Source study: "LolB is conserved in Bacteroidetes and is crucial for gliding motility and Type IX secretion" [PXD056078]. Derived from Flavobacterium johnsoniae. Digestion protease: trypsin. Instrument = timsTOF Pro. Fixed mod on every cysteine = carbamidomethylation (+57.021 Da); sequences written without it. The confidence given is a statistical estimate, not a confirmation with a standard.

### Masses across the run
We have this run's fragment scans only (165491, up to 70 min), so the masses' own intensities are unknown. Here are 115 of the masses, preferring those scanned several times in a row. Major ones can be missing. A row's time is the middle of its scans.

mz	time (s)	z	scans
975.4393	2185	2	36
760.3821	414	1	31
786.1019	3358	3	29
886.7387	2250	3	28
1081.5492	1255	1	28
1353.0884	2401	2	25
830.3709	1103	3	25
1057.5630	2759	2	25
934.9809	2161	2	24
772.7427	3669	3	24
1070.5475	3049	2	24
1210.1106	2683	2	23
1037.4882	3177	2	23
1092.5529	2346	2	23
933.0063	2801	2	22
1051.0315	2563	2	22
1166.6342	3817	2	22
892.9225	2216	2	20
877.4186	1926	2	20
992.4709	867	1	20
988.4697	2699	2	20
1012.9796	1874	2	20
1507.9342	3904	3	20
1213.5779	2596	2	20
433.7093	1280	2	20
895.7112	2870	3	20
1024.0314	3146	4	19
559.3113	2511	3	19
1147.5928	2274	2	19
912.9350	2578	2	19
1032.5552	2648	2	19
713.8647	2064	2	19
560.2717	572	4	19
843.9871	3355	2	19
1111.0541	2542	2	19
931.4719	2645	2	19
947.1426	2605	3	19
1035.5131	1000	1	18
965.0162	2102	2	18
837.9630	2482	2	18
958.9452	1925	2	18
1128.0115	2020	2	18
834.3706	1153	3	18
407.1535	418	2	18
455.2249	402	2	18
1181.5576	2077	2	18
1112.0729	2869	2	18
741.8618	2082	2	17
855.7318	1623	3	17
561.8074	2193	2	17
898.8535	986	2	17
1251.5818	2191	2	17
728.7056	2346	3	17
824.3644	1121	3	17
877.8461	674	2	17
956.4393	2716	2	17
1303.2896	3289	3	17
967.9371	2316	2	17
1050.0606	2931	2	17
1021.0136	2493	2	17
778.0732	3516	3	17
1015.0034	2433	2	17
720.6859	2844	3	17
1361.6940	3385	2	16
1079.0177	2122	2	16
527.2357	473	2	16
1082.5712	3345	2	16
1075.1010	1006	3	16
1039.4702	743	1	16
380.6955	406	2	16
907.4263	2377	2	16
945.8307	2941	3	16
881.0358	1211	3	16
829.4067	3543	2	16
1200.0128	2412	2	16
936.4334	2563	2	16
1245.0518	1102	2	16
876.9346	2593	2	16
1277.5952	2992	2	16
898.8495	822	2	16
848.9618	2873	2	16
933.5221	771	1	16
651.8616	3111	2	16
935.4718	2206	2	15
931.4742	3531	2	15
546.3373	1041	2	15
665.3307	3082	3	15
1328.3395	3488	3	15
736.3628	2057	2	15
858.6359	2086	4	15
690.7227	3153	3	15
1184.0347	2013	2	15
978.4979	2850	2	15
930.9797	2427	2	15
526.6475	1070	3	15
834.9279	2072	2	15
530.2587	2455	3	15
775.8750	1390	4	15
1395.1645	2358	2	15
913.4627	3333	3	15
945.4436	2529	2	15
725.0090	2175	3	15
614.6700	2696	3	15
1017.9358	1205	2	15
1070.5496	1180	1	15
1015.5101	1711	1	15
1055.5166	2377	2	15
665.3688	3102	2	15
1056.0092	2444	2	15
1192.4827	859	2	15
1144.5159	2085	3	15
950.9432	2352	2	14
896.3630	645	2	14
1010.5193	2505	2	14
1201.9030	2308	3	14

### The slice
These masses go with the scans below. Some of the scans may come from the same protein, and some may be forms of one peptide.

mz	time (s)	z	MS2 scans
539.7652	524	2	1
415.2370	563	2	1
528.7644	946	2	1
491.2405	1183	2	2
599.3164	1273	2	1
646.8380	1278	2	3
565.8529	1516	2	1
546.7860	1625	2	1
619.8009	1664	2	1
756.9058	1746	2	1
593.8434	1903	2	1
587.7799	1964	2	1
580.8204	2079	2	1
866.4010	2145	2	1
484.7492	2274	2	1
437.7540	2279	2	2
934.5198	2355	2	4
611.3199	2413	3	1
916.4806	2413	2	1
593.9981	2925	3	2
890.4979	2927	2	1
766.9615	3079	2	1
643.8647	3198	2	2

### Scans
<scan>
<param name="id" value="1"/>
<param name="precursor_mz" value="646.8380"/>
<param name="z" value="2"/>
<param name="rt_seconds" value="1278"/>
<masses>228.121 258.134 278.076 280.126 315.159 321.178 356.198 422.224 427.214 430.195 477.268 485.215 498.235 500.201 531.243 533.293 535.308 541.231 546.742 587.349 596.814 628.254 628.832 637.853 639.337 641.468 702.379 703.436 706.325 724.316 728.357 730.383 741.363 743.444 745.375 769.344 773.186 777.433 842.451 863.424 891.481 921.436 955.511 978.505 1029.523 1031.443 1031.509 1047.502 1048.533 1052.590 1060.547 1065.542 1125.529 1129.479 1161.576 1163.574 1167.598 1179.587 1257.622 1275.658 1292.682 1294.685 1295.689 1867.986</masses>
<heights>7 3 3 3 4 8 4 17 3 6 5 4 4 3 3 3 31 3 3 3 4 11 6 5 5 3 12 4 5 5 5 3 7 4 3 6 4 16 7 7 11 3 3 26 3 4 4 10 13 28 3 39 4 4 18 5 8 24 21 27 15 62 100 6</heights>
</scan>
Proposed peptides:
1. LNSSNEILTSSK [99%]
Source protein: histidine kinase (Fjoh_2085, A5FI60)
Annotation:
  321.18 y3+
  422.22 y4+
  498.24 b5-H2O+
  535.31 y5+
  628.25 b6-NH3+
  777.43 y7+
  891.48 y8+
  978.51 y9+
  1065.54 y10+
  1161.58 y11-H2O+
  1179.59 y11+

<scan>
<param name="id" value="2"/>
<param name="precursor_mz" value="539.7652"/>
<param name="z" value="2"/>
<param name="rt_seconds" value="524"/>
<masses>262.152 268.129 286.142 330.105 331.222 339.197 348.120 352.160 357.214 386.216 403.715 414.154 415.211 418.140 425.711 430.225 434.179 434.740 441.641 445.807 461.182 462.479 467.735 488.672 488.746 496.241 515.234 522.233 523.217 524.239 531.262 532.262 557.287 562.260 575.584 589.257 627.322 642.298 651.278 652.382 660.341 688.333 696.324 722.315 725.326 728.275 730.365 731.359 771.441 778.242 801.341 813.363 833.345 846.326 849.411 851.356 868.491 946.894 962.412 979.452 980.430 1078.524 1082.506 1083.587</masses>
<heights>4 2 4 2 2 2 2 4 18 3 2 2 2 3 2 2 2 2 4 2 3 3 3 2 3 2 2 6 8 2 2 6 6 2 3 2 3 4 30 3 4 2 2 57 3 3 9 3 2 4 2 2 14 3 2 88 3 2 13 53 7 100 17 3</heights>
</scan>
Proposed peptides:
1. VKEAEMESR [99%]
Source protein: Candidate beta-glucosidase Glycoside hydrolase family 3 (Fjoh_3392, A5FEF5)
Annotation:
  262.15 y2+
  348.12 internal-MES
  357.21 b3+
  522.23 y4+
  651.28 y5+
  660.34 a6+
  688.33 b6+
  722.32 y6+
  833.35 y7-H2O+
  851.36 y7+
  979.45 y8+
  1078.52 p+

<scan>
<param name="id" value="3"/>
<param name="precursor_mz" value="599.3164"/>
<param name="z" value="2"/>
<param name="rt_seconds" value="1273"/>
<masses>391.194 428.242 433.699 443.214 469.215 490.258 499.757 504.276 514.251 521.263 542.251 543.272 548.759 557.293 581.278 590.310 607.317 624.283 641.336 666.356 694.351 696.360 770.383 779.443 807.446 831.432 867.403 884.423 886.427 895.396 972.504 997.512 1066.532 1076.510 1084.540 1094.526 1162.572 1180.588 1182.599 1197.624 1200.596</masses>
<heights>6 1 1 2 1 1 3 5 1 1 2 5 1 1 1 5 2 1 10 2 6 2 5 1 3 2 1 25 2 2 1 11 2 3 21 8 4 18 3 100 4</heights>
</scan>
Proposed peptides:
1. LSINEHISER [99%]
Source protein: Candidate beta-glucosidase Glycoside hydrolase family 3 (Fjoh_3392, A5FEF5)
Annotation:
  391.19 y3+
  490.26 y8-H2O++
  504.28 y4+
  557.29 b5+
  590.31 p-H2O++
  641.34 y5+
  666.36 a6+
  694.35 b6+
  770.38 y6+
  779.44 a7+
  807.45 b7+
  867.40 y7-NH3+
  884.42 y7+
  997.51 y8+
  1066.53 y9-H2O+
  1084.54 y9+
  1197.62 p+

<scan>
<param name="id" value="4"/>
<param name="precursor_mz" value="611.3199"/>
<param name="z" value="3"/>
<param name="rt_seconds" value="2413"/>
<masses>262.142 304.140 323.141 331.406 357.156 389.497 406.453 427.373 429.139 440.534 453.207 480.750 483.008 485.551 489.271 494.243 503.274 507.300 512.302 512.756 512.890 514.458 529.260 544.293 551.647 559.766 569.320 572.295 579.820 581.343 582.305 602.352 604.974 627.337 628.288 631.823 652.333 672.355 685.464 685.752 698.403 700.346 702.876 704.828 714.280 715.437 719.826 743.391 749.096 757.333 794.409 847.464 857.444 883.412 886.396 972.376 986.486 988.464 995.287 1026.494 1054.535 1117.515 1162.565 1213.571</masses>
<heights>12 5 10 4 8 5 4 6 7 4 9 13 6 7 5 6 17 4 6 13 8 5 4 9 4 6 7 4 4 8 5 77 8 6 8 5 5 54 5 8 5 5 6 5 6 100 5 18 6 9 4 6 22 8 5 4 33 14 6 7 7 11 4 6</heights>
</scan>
Proposed peptides:
1. TKLEAEANEMLVQLDK [99%]
Source protein: Hypothetical lipoprotein (Fjoh_1698, A5FJ83)
Annotation:
  262.14 y2+
  503.27 y4+
  572.30 y10-NH3++
  602.35 y5+
  672.36 b6+
  698.40 y6-NH3+
  715.44 y6+
  743.39 b7+
  857.44 b8+
  986.49 b9+
  1117.52 b10+
  1213.57 b11-NH3+

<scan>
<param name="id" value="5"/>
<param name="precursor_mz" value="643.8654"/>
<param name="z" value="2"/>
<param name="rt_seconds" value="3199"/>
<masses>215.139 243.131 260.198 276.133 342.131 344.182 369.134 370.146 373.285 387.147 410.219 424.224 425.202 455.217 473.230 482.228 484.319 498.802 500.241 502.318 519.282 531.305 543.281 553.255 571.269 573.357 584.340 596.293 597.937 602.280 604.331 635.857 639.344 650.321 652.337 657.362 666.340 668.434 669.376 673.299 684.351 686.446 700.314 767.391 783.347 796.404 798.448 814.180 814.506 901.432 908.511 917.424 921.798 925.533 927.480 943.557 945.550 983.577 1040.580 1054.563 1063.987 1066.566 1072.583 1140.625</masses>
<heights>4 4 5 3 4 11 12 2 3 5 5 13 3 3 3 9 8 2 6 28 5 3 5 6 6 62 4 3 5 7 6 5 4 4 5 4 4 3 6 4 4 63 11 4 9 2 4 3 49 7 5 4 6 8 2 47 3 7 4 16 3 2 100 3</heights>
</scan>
Proposed peptides:
1. TLEEQIAELLK [99%]
Source protein: Hypothetical lipoprotein (Fjoh_1698, A5FJ83)
Annotation:
  215.14 b2+
  260.20 y2+
  344.18 b3+
  373.29 y3+
  455.22 b4-H2O+
  473.23 b4+
  484.32 y4-H2O+
  502.32 y4+
  573.36 y5+
  584.34 y10-H2O++
  668.43 y6-H2O+
  686.45 y6+
  767.39 b7-H2O+
  814.51 y7+
  925.53 y8-H2O+
  943.56 y8+
  1054.56 y9-H2O+
  1072.58 y9+
  1140.63 b10+

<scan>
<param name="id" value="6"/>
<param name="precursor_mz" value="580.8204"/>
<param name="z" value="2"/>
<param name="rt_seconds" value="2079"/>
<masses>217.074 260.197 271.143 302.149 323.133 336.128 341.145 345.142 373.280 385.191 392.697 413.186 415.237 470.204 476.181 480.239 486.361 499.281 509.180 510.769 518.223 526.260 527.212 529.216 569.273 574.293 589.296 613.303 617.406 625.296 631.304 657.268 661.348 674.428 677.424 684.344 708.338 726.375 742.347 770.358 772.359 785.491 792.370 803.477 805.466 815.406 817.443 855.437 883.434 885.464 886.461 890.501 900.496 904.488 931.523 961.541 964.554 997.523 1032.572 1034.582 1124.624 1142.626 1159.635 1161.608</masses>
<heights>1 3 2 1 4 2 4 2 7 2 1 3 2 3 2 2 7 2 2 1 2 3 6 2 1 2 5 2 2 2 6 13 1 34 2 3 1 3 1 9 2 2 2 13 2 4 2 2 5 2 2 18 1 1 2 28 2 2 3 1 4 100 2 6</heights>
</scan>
Proposed peptides:
1. QAASEGMILLK [99%]
Source protein: Candidate beta-glucosidase Glycoside hydrolase family 3 (Fjoh_3392, A5FEF5)
Annotation:
  260.20 y2+
  271.14 b3+
  341.15 b4-NH3+
  345.14 internal-ASEG
  373.28 y3+
  415.24 internal-GMIL
  486.36 y4+
  527.21 b6-NH3+
  617.41 y5+
  657.27 b7-H2O+
  674.43 y6+
  770.36 b8-H2O+
  803.48 y7+
  883.43 b9-H2O+
  890.50 y8+
  961.54 y9+
  1032.57 y10+

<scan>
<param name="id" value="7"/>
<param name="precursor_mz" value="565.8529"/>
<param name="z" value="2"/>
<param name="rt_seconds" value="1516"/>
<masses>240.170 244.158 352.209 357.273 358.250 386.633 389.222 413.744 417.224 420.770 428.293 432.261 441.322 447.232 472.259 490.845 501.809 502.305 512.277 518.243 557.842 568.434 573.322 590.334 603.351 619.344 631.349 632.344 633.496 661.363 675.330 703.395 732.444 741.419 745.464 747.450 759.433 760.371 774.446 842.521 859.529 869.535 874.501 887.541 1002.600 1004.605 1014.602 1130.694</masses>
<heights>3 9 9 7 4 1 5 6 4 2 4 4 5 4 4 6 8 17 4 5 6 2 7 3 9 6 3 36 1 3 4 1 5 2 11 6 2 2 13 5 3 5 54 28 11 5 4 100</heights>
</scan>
Proposed peptides:
1. KKEGFLALPK [99%]
Source protein: Candidate beta-glucosidase Glycoside hydrolase family 3 (Fjoh_3392, A5FEF5)
Annotation:
  240.17 b2-NH3+
  352.21 b6++
  358.25 a3+
  389.22 internal-GFLA
  428.29 y4+
  501.81 y9++
  590.33 b5+
  745.46 y7+
  774.45 b7+
  869.54 b8-H2O+
  874.50 y8+
  887.54 b8+
  1002.60 y9+
  1130.69 p+

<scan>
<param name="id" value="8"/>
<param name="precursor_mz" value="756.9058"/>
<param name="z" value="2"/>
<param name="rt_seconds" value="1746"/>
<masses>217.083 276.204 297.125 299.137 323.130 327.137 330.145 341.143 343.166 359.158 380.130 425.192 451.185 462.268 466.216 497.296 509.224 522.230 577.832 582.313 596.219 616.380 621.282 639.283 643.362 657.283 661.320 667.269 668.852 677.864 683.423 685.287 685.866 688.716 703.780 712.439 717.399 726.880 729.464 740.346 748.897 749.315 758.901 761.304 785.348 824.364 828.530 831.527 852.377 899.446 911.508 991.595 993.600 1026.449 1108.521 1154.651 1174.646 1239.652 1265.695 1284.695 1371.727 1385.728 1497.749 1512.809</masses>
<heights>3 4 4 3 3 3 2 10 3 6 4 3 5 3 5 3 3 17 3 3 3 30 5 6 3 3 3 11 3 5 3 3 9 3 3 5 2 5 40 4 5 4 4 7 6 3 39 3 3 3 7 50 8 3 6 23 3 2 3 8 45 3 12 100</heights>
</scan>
Proposed peptides:
1. AASEYYVINNLKK [99%]
Source protein: histidine kinase (Fjoh_2085, A5FI60)
Annotation:
  341.14 b4-H2O+
  359.16 b4+
  451.19 internal-ASEY
  577.83 y9++
  616.38 y5+
  667.27 b6-H2O+
  685.29 b6+
  685.87 y11++
  712.44 y6-NH3+
  729.46 y6+
  828.53 y7+
  991.60 y8+
  1154.65 y9+
  1265.70 y10-H2O+
  1512.81 p+

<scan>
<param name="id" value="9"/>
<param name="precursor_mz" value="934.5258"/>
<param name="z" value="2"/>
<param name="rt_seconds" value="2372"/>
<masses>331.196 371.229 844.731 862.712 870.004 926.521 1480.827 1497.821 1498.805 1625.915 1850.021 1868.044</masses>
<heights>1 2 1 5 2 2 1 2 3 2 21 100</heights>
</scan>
Proposed peptides:
1. ELKPGESETLQLVLSPK [90%]
Source protein: Candidate beta-glucosidase Glycoside hydrolase family 3 (Fjoh_3392, A5FEF5)
Annotation:
  331.20 y3+
  371.23 b3+
  870.00 y16++
  1497.82 y14+
  1625.92 y15+
  1868.04 p+

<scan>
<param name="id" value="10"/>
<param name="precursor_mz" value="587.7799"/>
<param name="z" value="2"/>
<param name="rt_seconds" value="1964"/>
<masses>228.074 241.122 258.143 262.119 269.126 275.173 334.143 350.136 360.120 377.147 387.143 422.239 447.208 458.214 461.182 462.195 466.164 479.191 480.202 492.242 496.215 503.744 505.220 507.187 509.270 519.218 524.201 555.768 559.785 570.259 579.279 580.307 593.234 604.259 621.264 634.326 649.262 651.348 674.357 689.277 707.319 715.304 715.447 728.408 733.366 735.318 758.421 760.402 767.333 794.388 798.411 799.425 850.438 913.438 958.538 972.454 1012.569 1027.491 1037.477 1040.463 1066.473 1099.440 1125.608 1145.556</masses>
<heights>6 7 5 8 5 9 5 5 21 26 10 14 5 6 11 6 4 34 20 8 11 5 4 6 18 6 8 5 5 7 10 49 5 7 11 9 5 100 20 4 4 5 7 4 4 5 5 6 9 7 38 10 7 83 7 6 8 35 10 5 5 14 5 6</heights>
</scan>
Proposed peptides:
1. FNDFAASFQK [99%]
Source protein: Hypothetical lipoprotein (Fjoh_1698, A5FJ83)
Annotation:
  258.14 y2-NH3+
  262.12 b2+
  275.17 y2+
  360.12 b3-NH3+
  377.15 b3+
  422.24 y3+
  492.24 y4-NH3+
  507.19 b4-NH3+
  509.27 y4+
  580.31 y5+
  634.33 y6-NH3+
  649.26 b6-NH3+
  651.35 y6+
  735.32 b7-H2O+
  798.41 y7+
  913.44 y8+
  1027.49 y9+

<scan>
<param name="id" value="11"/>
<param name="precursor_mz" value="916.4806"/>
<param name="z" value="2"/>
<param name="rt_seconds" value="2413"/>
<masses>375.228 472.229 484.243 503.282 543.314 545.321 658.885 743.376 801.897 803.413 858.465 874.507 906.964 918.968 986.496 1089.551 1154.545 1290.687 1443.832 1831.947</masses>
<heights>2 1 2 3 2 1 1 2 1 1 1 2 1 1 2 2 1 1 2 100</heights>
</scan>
Proposed peptides:
1. TKLEAEANEMLVQLDK [90%]
Source protein: Hypothetical lipoprotein (Fjoh_1698, A5FJ83)
Annotation:
  375.23 y3+
  503.28 y4+
  543.31 b5+
  801.90 y14++
  986.50 b9+
  1089.55 y9+
  1831.95 p+

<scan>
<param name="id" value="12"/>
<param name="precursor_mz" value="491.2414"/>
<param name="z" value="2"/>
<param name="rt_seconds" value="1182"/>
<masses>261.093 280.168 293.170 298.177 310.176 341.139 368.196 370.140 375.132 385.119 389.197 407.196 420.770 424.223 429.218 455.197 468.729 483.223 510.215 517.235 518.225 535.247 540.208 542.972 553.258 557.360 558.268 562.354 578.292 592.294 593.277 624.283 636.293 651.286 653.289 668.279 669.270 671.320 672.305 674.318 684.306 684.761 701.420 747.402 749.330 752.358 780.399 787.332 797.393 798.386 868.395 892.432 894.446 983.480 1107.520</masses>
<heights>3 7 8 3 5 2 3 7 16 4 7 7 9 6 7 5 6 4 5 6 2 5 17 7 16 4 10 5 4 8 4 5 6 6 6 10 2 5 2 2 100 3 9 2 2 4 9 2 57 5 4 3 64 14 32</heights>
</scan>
Proposed peptides:
1. SPIMENYK [99%]
Source protein: Candidate beta-glucosidase Glycoside hydrolase family 3 (Fjoh_3392, A5FEF5)
Annotation:
  261.09 internal-ME
  280.17 b3-H2O+
  298.18 b3+
  310.18 y2+
  375.13 internal-MEN
  407.20 y3-NH3+
  424.22 y3+
  429.22 b4+
  535.25 y4-H2O+
  553.26 y4+
  558.27 b5+
  672.31 b6+
  684.31 y5+
  797.39 y6+
  894.45 y7+

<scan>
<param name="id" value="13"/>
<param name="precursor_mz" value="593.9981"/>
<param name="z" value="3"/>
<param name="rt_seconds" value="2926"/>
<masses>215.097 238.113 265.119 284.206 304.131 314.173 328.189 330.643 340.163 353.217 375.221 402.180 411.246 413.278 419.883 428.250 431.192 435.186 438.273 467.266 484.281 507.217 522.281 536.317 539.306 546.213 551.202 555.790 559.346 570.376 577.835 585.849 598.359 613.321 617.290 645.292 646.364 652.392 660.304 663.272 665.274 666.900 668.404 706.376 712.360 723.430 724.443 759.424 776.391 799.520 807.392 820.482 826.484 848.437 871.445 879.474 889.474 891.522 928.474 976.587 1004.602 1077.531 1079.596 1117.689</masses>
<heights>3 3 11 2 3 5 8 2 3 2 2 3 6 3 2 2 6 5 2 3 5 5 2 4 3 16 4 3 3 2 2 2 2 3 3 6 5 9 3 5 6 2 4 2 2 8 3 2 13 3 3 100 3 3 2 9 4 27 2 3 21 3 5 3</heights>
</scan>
Proposed peptides:
1. EYGVDVLLAPALNIHR [90%]
Source protein: Candidate beta-glucosidase Glycoside hydrolase family 3 (Fjoh_3392, A5FEF5)
Annotation:
  265.12 a2+
  314.17 internal-VDV
  328.19 internal-DVL
  353.22 internal-LAPA
  431.19 b4-H2O+
  435.19 internal-YGVD
  522.28 y4-NH3+
  539.31 y4+
  546.21 b5-H2O+
  559.35 y10++
  645.29 b6-H2O+
  652.39 y5+
  723.43 y6+
  776.39 b7+
  820.48 y7+
  889.47 b8+
  891.52 y8+
  1004.60 y9+
  1117.69 y10+

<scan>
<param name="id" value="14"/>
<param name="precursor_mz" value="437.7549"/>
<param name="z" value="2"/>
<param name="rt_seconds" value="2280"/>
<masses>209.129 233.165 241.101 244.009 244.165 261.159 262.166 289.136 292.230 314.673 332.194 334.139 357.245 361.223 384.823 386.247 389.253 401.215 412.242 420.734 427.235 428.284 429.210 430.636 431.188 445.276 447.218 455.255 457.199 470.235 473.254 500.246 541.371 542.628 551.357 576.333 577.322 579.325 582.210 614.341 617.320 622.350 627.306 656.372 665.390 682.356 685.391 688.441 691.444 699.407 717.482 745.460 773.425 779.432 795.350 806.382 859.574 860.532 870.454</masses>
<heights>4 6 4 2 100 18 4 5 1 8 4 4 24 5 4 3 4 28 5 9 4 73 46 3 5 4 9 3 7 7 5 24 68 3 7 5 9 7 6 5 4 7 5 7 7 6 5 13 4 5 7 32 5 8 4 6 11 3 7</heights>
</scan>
Against scan 7, the neutral mass is about 256.20 Da lighter. The peaks in common include that scan's y4+ and y7+. Shifted by that mass: scan 7's b5+ to 334.14 (b3+ here).
Proposed peptides:
1. EGFLALPK [99%]
Source protein: Candidate beta-glucosidase Glycoside hydrolase family 3 (Fjoh_3392, A5FEF5)
Annotation:
  233.17 internal-FL-CO
  244.17 y2+
  261.16 internal-FL
  332.19 internal-FLA
  334.14 b3+
  357.25 y3+
  428.28 y4+
  429.21 b4-H2O+
  447.22 b4+
  500.25 b5-H2O+
  541.37 y5+
  688.44 y6+
  745.46 y7+

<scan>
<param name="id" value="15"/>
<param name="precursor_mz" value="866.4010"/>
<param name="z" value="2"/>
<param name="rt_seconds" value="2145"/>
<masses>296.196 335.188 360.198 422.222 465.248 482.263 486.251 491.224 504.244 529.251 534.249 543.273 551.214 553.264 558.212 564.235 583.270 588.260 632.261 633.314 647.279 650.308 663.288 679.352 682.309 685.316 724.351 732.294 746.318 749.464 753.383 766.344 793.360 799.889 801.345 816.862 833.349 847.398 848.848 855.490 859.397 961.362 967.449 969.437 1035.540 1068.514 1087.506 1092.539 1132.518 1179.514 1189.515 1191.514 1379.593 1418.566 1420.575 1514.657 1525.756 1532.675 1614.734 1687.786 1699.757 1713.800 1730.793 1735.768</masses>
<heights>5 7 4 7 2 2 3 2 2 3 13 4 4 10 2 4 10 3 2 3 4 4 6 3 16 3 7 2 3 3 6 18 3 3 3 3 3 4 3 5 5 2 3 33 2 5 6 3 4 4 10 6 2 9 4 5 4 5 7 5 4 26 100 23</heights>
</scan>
Proposed peptides:
1. VTLNDGYTWEMSSTK [99%]
Source protein: Hypothetical lipoprotein (Fjoh_1698, A5FJ83)
Annotation:
  296.20 b3-H2O+
  335.19 y3+
  422.22 y4+
  543.27 b5+
  553.26 y5+
  583.27 b6-NH3+
  682.31 y6+
  766.34 y13++
  816.86 y14++
  847.40 b8-NH3+
  969.44 y8+
  1132.52 y9+
  1179.51 b10+
  1189.52 y10+
  1379.59 b12-H2O+
  1418.57 y12+
  1514.66 y13-NH3+
  1614.73 y14-H2O+

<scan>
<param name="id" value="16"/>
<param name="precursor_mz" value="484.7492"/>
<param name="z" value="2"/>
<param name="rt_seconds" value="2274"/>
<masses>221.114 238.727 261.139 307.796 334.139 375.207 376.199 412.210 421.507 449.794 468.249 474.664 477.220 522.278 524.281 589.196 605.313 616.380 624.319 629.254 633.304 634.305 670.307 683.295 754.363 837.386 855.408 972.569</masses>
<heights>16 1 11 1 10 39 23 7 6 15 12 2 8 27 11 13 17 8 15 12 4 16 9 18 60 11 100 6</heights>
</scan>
Proposed peptides:
1. LTMTFPMK [98%]
Source protein: Candidate beta-glucosidase Glycoside hydrolase family 3 (Fjoh_3392, A5FEF5)
Annotation:
  375.21 y3+
  477.22 internal-MTFP
  522.28 y4+
  605.31 y5-H2O+
  754.36 y6+
  837.39 y7-H2O+
  855.41 y7+

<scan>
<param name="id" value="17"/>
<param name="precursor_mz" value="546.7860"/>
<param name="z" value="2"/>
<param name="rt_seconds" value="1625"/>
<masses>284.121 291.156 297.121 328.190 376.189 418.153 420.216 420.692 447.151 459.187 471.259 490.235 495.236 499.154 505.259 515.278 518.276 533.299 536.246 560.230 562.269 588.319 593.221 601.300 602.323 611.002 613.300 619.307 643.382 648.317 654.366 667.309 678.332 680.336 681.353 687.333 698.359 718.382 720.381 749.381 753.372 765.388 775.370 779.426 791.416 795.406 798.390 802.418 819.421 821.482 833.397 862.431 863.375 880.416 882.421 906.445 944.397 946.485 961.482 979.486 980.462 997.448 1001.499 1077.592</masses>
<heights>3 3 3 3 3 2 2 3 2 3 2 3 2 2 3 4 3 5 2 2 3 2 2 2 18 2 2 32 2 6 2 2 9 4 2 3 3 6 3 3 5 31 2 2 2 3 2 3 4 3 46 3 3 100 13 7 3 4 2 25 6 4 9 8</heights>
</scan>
Proposed peptides:
1. LVDYNEALR [95%]
Source protein: histidine kinase (Fjoh_2085, A5FI60)
Annotation:
  328.19 b3+
  471.26 y4-NH3+
  602.32 y5+
  765.39 y6+
  880.42 y7+
  961.48 y8-H2O+
  979.49 y8+

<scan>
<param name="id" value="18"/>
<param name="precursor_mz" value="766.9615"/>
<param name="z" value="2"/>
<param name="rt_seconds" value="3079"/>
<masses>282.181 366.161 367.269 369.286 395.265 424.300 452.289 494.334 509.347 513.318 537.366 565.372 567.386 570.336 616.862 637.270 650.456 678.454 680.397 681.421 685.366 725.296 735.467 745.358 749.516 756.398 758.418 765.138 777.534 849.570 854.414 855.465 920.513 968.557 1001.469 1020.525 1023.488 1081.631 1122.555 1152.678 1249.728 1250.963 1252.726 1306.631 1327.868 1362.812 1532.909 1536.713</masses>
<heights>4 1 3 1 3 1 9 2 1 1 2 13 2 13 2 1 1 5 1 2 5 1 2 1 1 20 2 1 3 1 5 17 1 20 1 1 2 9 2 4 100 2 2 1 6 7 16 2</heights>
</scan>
Proposed peptides:
1. LGIPAIIVADGPAGLR [99%]
Source protein: Candidate beta-glucosidase Glycoside hydrolase family 3 (Fjoh_3392, A5FEF5)
Annotation:
  282.18 internal-IPA
  395.27 internal-IPAI
  452.29 b5+
  494.33 internal-PAIIV
  513.32 y5+
  565.37 b6+
  570.34 y6+
  616.86 y13-NH3++
  678.45 b7+
  685.37 y7+
  756.40 y8+
  777.53 b8+
  855.47 y9+
  968.56 y10+
  1081.63 y11+
  1152.68 y12+
  1249.73 y13+
  1362.81 y14+
  1532.91 p+

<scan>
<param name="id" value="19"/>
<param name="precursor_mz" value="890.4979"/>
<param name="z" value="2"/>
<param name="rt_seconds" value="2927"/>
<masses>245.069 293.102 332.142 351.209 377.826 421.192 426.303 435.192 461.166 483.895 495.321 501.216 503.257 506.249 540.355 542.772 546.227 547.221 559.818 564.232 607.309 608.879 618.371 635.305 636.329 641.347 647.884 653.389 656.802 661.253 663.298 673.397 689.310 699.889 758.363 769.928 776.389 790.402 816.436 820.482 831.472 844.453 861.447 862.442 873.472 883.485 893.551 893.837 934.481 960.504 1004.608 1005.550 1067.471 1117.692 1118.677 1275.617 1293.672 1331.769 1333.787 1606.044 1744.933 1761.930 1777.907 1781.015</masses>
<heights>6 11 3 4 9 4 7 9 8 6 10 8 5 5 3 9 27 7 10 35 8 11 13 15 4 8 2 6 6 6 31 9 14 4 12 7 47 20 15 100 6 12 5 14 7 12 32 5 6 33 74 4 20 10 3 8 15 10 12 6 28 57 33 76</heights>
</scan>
The same neutral mass as scan 13, in a different charge state and at about the same time. The peaks in common include that scan's b7+, y7+, y9+ and y10+.
Proposed peptides:
1. EYGVDVLLAPALNIHR [90%]
Source protein: Candidate beta-glucosidase Glycoside hydrolase family 3 (Fjoh_3392, A5FEF5)
Annotation:
  435.19 internal-YGVD
  546.23 b5-H2O+
  564.23 b5+
  608.88 y11++
  635.31 a6+
  663.30 b6+
  758.36 b7-H2O+
  776.39 b7+
  820.48 y7+
  960.50 b9+
  1004.61 y9+
  1117.69 y10+
  1331.77 y12+

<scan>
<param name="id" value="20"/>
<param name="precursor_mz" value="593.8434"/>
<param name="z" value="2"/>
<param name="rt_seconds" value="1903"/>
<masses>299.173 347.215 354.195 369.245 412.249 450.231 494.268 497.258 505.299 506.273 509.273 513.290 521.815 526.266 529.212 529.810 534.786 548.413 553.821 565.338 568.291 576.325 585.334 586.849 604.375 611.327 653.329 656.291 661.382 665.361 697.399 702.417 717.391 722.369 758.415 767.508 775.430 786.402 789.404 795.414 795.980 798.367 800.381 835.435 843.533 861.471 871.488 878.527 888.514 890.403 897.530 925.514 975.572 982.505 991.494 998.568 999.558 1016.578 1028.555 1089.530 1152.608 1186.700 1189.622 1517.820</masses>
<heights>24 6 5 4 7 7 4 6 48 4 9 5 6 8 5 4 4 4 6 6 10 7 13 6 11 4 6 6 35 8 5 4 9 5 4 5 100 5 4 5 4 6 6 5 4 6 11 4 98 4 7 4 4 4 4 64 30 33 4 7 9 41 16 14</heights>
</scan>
Proposed peptides:
1. GIQLNGVGTSIK [99%]
Source protein: Candidate beta-glucosidase Glycoside hydrolase family 3 (Fjoh_3392, A5FEF5)
Annotation:
  299.17 b3+
  412.25 b4+
  505.30 y5+
  509.27 b5-NH3+
  565.34 y11++
  585.33 p-NH3++
  604.38 y6+
  661.38 y7+
  665.36 b7-NH3+
  722.37 b8-NH3+
  758.42 y8-NH3+
  775.43 y8+
  871.49 y9-NH3+
  888.51 y9+
  998.57 y10-H2O+
  999.56 y10-NH3+
  1016.58 y10+

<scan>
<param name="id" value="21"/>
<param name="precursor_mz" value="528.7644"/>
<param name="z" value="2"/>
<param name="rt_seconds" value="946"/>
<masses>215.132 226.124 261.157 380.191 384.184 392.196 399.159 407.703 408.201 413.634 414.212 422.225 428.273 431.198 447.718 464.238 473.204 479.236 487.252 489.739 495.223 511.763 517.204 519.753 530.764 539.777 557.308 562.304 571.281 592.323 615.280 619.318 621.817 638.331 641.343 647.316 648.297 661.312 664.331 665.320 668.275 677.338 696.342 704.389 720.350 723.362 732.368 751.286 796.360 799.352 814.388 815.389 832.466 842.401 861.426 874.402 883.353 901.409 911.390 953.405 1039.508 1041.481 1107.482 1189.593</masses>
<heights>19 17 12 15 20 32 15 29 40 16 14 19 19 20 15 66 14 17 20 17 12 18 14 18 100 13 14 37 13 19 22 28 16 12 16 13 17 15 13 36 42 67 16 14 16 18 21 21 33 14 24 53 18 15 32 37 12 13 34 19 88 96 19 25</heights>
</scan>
Proposed peptides:
1. ELHDGIMNK [99%]
Source protein: histidine kinase (Fjoh_2085, A5FI60)
Annotation:
  261.16 y2+
  380.19 b3+
  392.20 y3+
  407.70 y7++
  464.24 y8++
  495.22 b4+
  519.75 p-H2O++
  562.30 y5+
  647.32 b6-H2O+
  665.32 b6+
  677.34 y6+
  796.36 b7+
  814.39 y7+

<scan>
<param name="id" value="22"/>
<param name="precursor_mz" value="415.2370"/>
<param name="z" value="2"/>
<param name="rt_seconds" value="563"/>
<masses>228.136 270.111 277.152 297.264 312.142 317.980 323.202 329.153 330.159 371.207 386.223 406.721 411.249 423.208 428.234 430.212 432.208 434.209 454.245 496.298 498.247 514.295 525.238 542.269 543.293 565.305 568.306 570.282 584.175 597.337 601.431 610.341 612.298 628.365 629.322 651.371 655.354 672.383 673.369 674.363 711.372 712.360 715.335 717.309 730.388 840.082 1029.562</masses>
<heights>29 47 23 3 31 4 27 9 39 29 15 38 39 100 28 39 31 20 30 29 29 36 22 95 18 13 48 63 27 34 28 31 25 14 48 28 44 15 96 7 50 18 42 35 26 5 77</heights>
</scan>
Proposed peptides: unassigned

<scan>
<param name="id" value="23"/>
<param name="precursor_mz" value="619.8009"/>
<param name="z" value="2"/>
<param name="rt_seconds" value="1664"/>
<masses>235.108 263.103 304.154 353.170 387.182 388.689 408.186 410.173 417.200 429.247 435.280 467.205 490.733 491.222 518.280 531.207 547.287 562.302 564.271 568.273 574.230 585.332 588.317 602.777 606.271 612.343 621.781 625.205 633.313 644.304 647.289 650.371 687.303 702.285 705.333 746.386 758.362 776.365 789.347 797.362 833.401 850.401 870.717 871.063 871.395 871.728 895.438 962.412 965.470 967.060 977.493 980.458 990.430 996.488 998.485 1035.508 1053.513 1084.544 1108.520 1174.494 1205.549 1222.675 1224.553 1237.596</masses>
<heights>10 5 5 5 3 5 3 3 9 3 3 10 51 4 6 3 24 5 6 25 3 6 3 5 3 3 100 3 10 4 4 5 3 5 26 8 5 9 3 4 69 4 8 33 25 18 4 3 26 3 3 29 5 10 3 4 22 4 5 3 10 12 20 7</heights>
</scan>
Proposed peptides:
1. NAGYSIDEELK [85%]
Source protein: Candidate beta-glucosidase Glycoside hydrolase family 3 (Fjoh_3392, A5FEF5)
Annotation:
  518.28 y4+
  633.31 y5+
  746.39 y6+
  996.49 y8+
  1035.51 y9-H2O+
  1053.51 y9+

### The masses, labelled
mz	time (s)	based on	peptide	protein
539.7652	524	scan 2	VKEAEMESR	Candidate beta-glucosidase Glycoside hydrolase family 3 (A5FEF5)
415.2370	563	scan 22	unknown	-
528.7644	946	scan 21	ELHDGIMNK	histidine kinase (A5FI60)
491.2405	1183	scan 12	SPIMENYK	Candidate beta-glucosidase Glycoside hydrolase family 3 (A5FEF5)
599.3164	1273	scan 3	LSINEHISER	Candidate beta-glucosidase Glycoside hydrolase family 3 (A5FEF5)
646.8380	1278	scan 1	LNSSNEILTSSK	histidine kinase (A5FI60)
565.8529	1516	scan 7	KKEGFLALPK	Candidate beta-glucosidase Glycoside hydrolase family 3 (A5FEF5)
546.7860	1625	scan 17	LVDYNEALR	histidine kinase (A5FI60)
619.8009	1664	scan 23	NAGYSIDEELK	Candidate beta-glucosidase Glycoside hydrolase family 3 (A5FEF5)
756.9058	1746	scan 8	AASEYYVINNLKK	histidine kinase (A5FI60)
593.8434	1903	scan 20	GIQLNGVGTSIK	Candidate beta-glucosidase Glycoside hydrolase family 3 (A5FEF5)
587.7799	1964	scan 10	FNDFAASFQK	Hypothetical lipoprotein (A5FJ83)
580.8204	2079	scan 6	QAASEGMILLK	Candidate beta-glucosidase Glycoside hydrolase family 3 (A5FEF5)
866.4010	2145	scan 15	VTLNDGYTWEMSSTK	Hypothetical lipoprotein (A5FJ83)
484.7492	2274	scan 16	LTMTFPMK	Candidate beta-glucosidase Glycoside hydrolase family 3 (A5FEF5)
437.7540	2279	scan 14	EGFLALPK	Candidate beta-glucosidase Glycoside hydrolase family 3 (A5FEF5)
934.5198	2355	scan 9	ELKPGESETLQLVLSPK	Candidate beta-glucosidase Glycoside hydrolase family 3 (A5FEF5)
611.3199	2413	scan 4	TKLEAEANEMLVQLDK	Hypothetical lipoprotein (A5FJ83)
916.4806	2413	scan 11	TKLEAEANEMLVQLDK	Hypothetical lipoprotein (A5FJ83)
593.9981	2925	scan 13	EYGVDVLLAPALNIHR	Candidate beta-glucosidase Glycoside hydrolase family 3 (A5FEF5)
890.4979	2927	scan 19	EYGVDVLLAPALNIHR	Candidate beta-glucosidase Glycoside hydrolase family 3 (A5FEF5)
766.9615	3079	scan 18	LGIPAIIVADGPAGLR	Candidate beta-glucosidase Glycoside hydrolase family 3 (A5FEF5)
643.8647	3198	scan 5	TLEEQIAELLK	Hypothetical lipoprotein (A5FJ83)

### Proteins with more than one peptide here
- Scans 1, 8, 17 and 21: 4 peptides of histidine kinase (Fjoh_2085, A5FI60). These scans cover residues 77-89, 203-211, 347-358 and 482-490 of its 680 residues.
- Scans 2, 3, 6, 7, 9, 12, 13, 14, 16, 18, 19, 20 and 23: 12 peptides of Candidate beta-glucosidase Glycoside hydrolase family 3 (Fjoh_3392, A5FEF5). These scans cover residues 118-133, 178-193, 221-232, 244-253, 379-386, 402-412, 461-471, 481-499, 615-622 and 736-752 of its 814 residues.
- Scans 4, 5, 10, 11 and 15: 4 peptides of Hypothetical lipoprotein (Fjoh_1698, A5FJ83). These scans cover residues 43-53, 66-81, 242-256 and 430-439 of its 439 residues.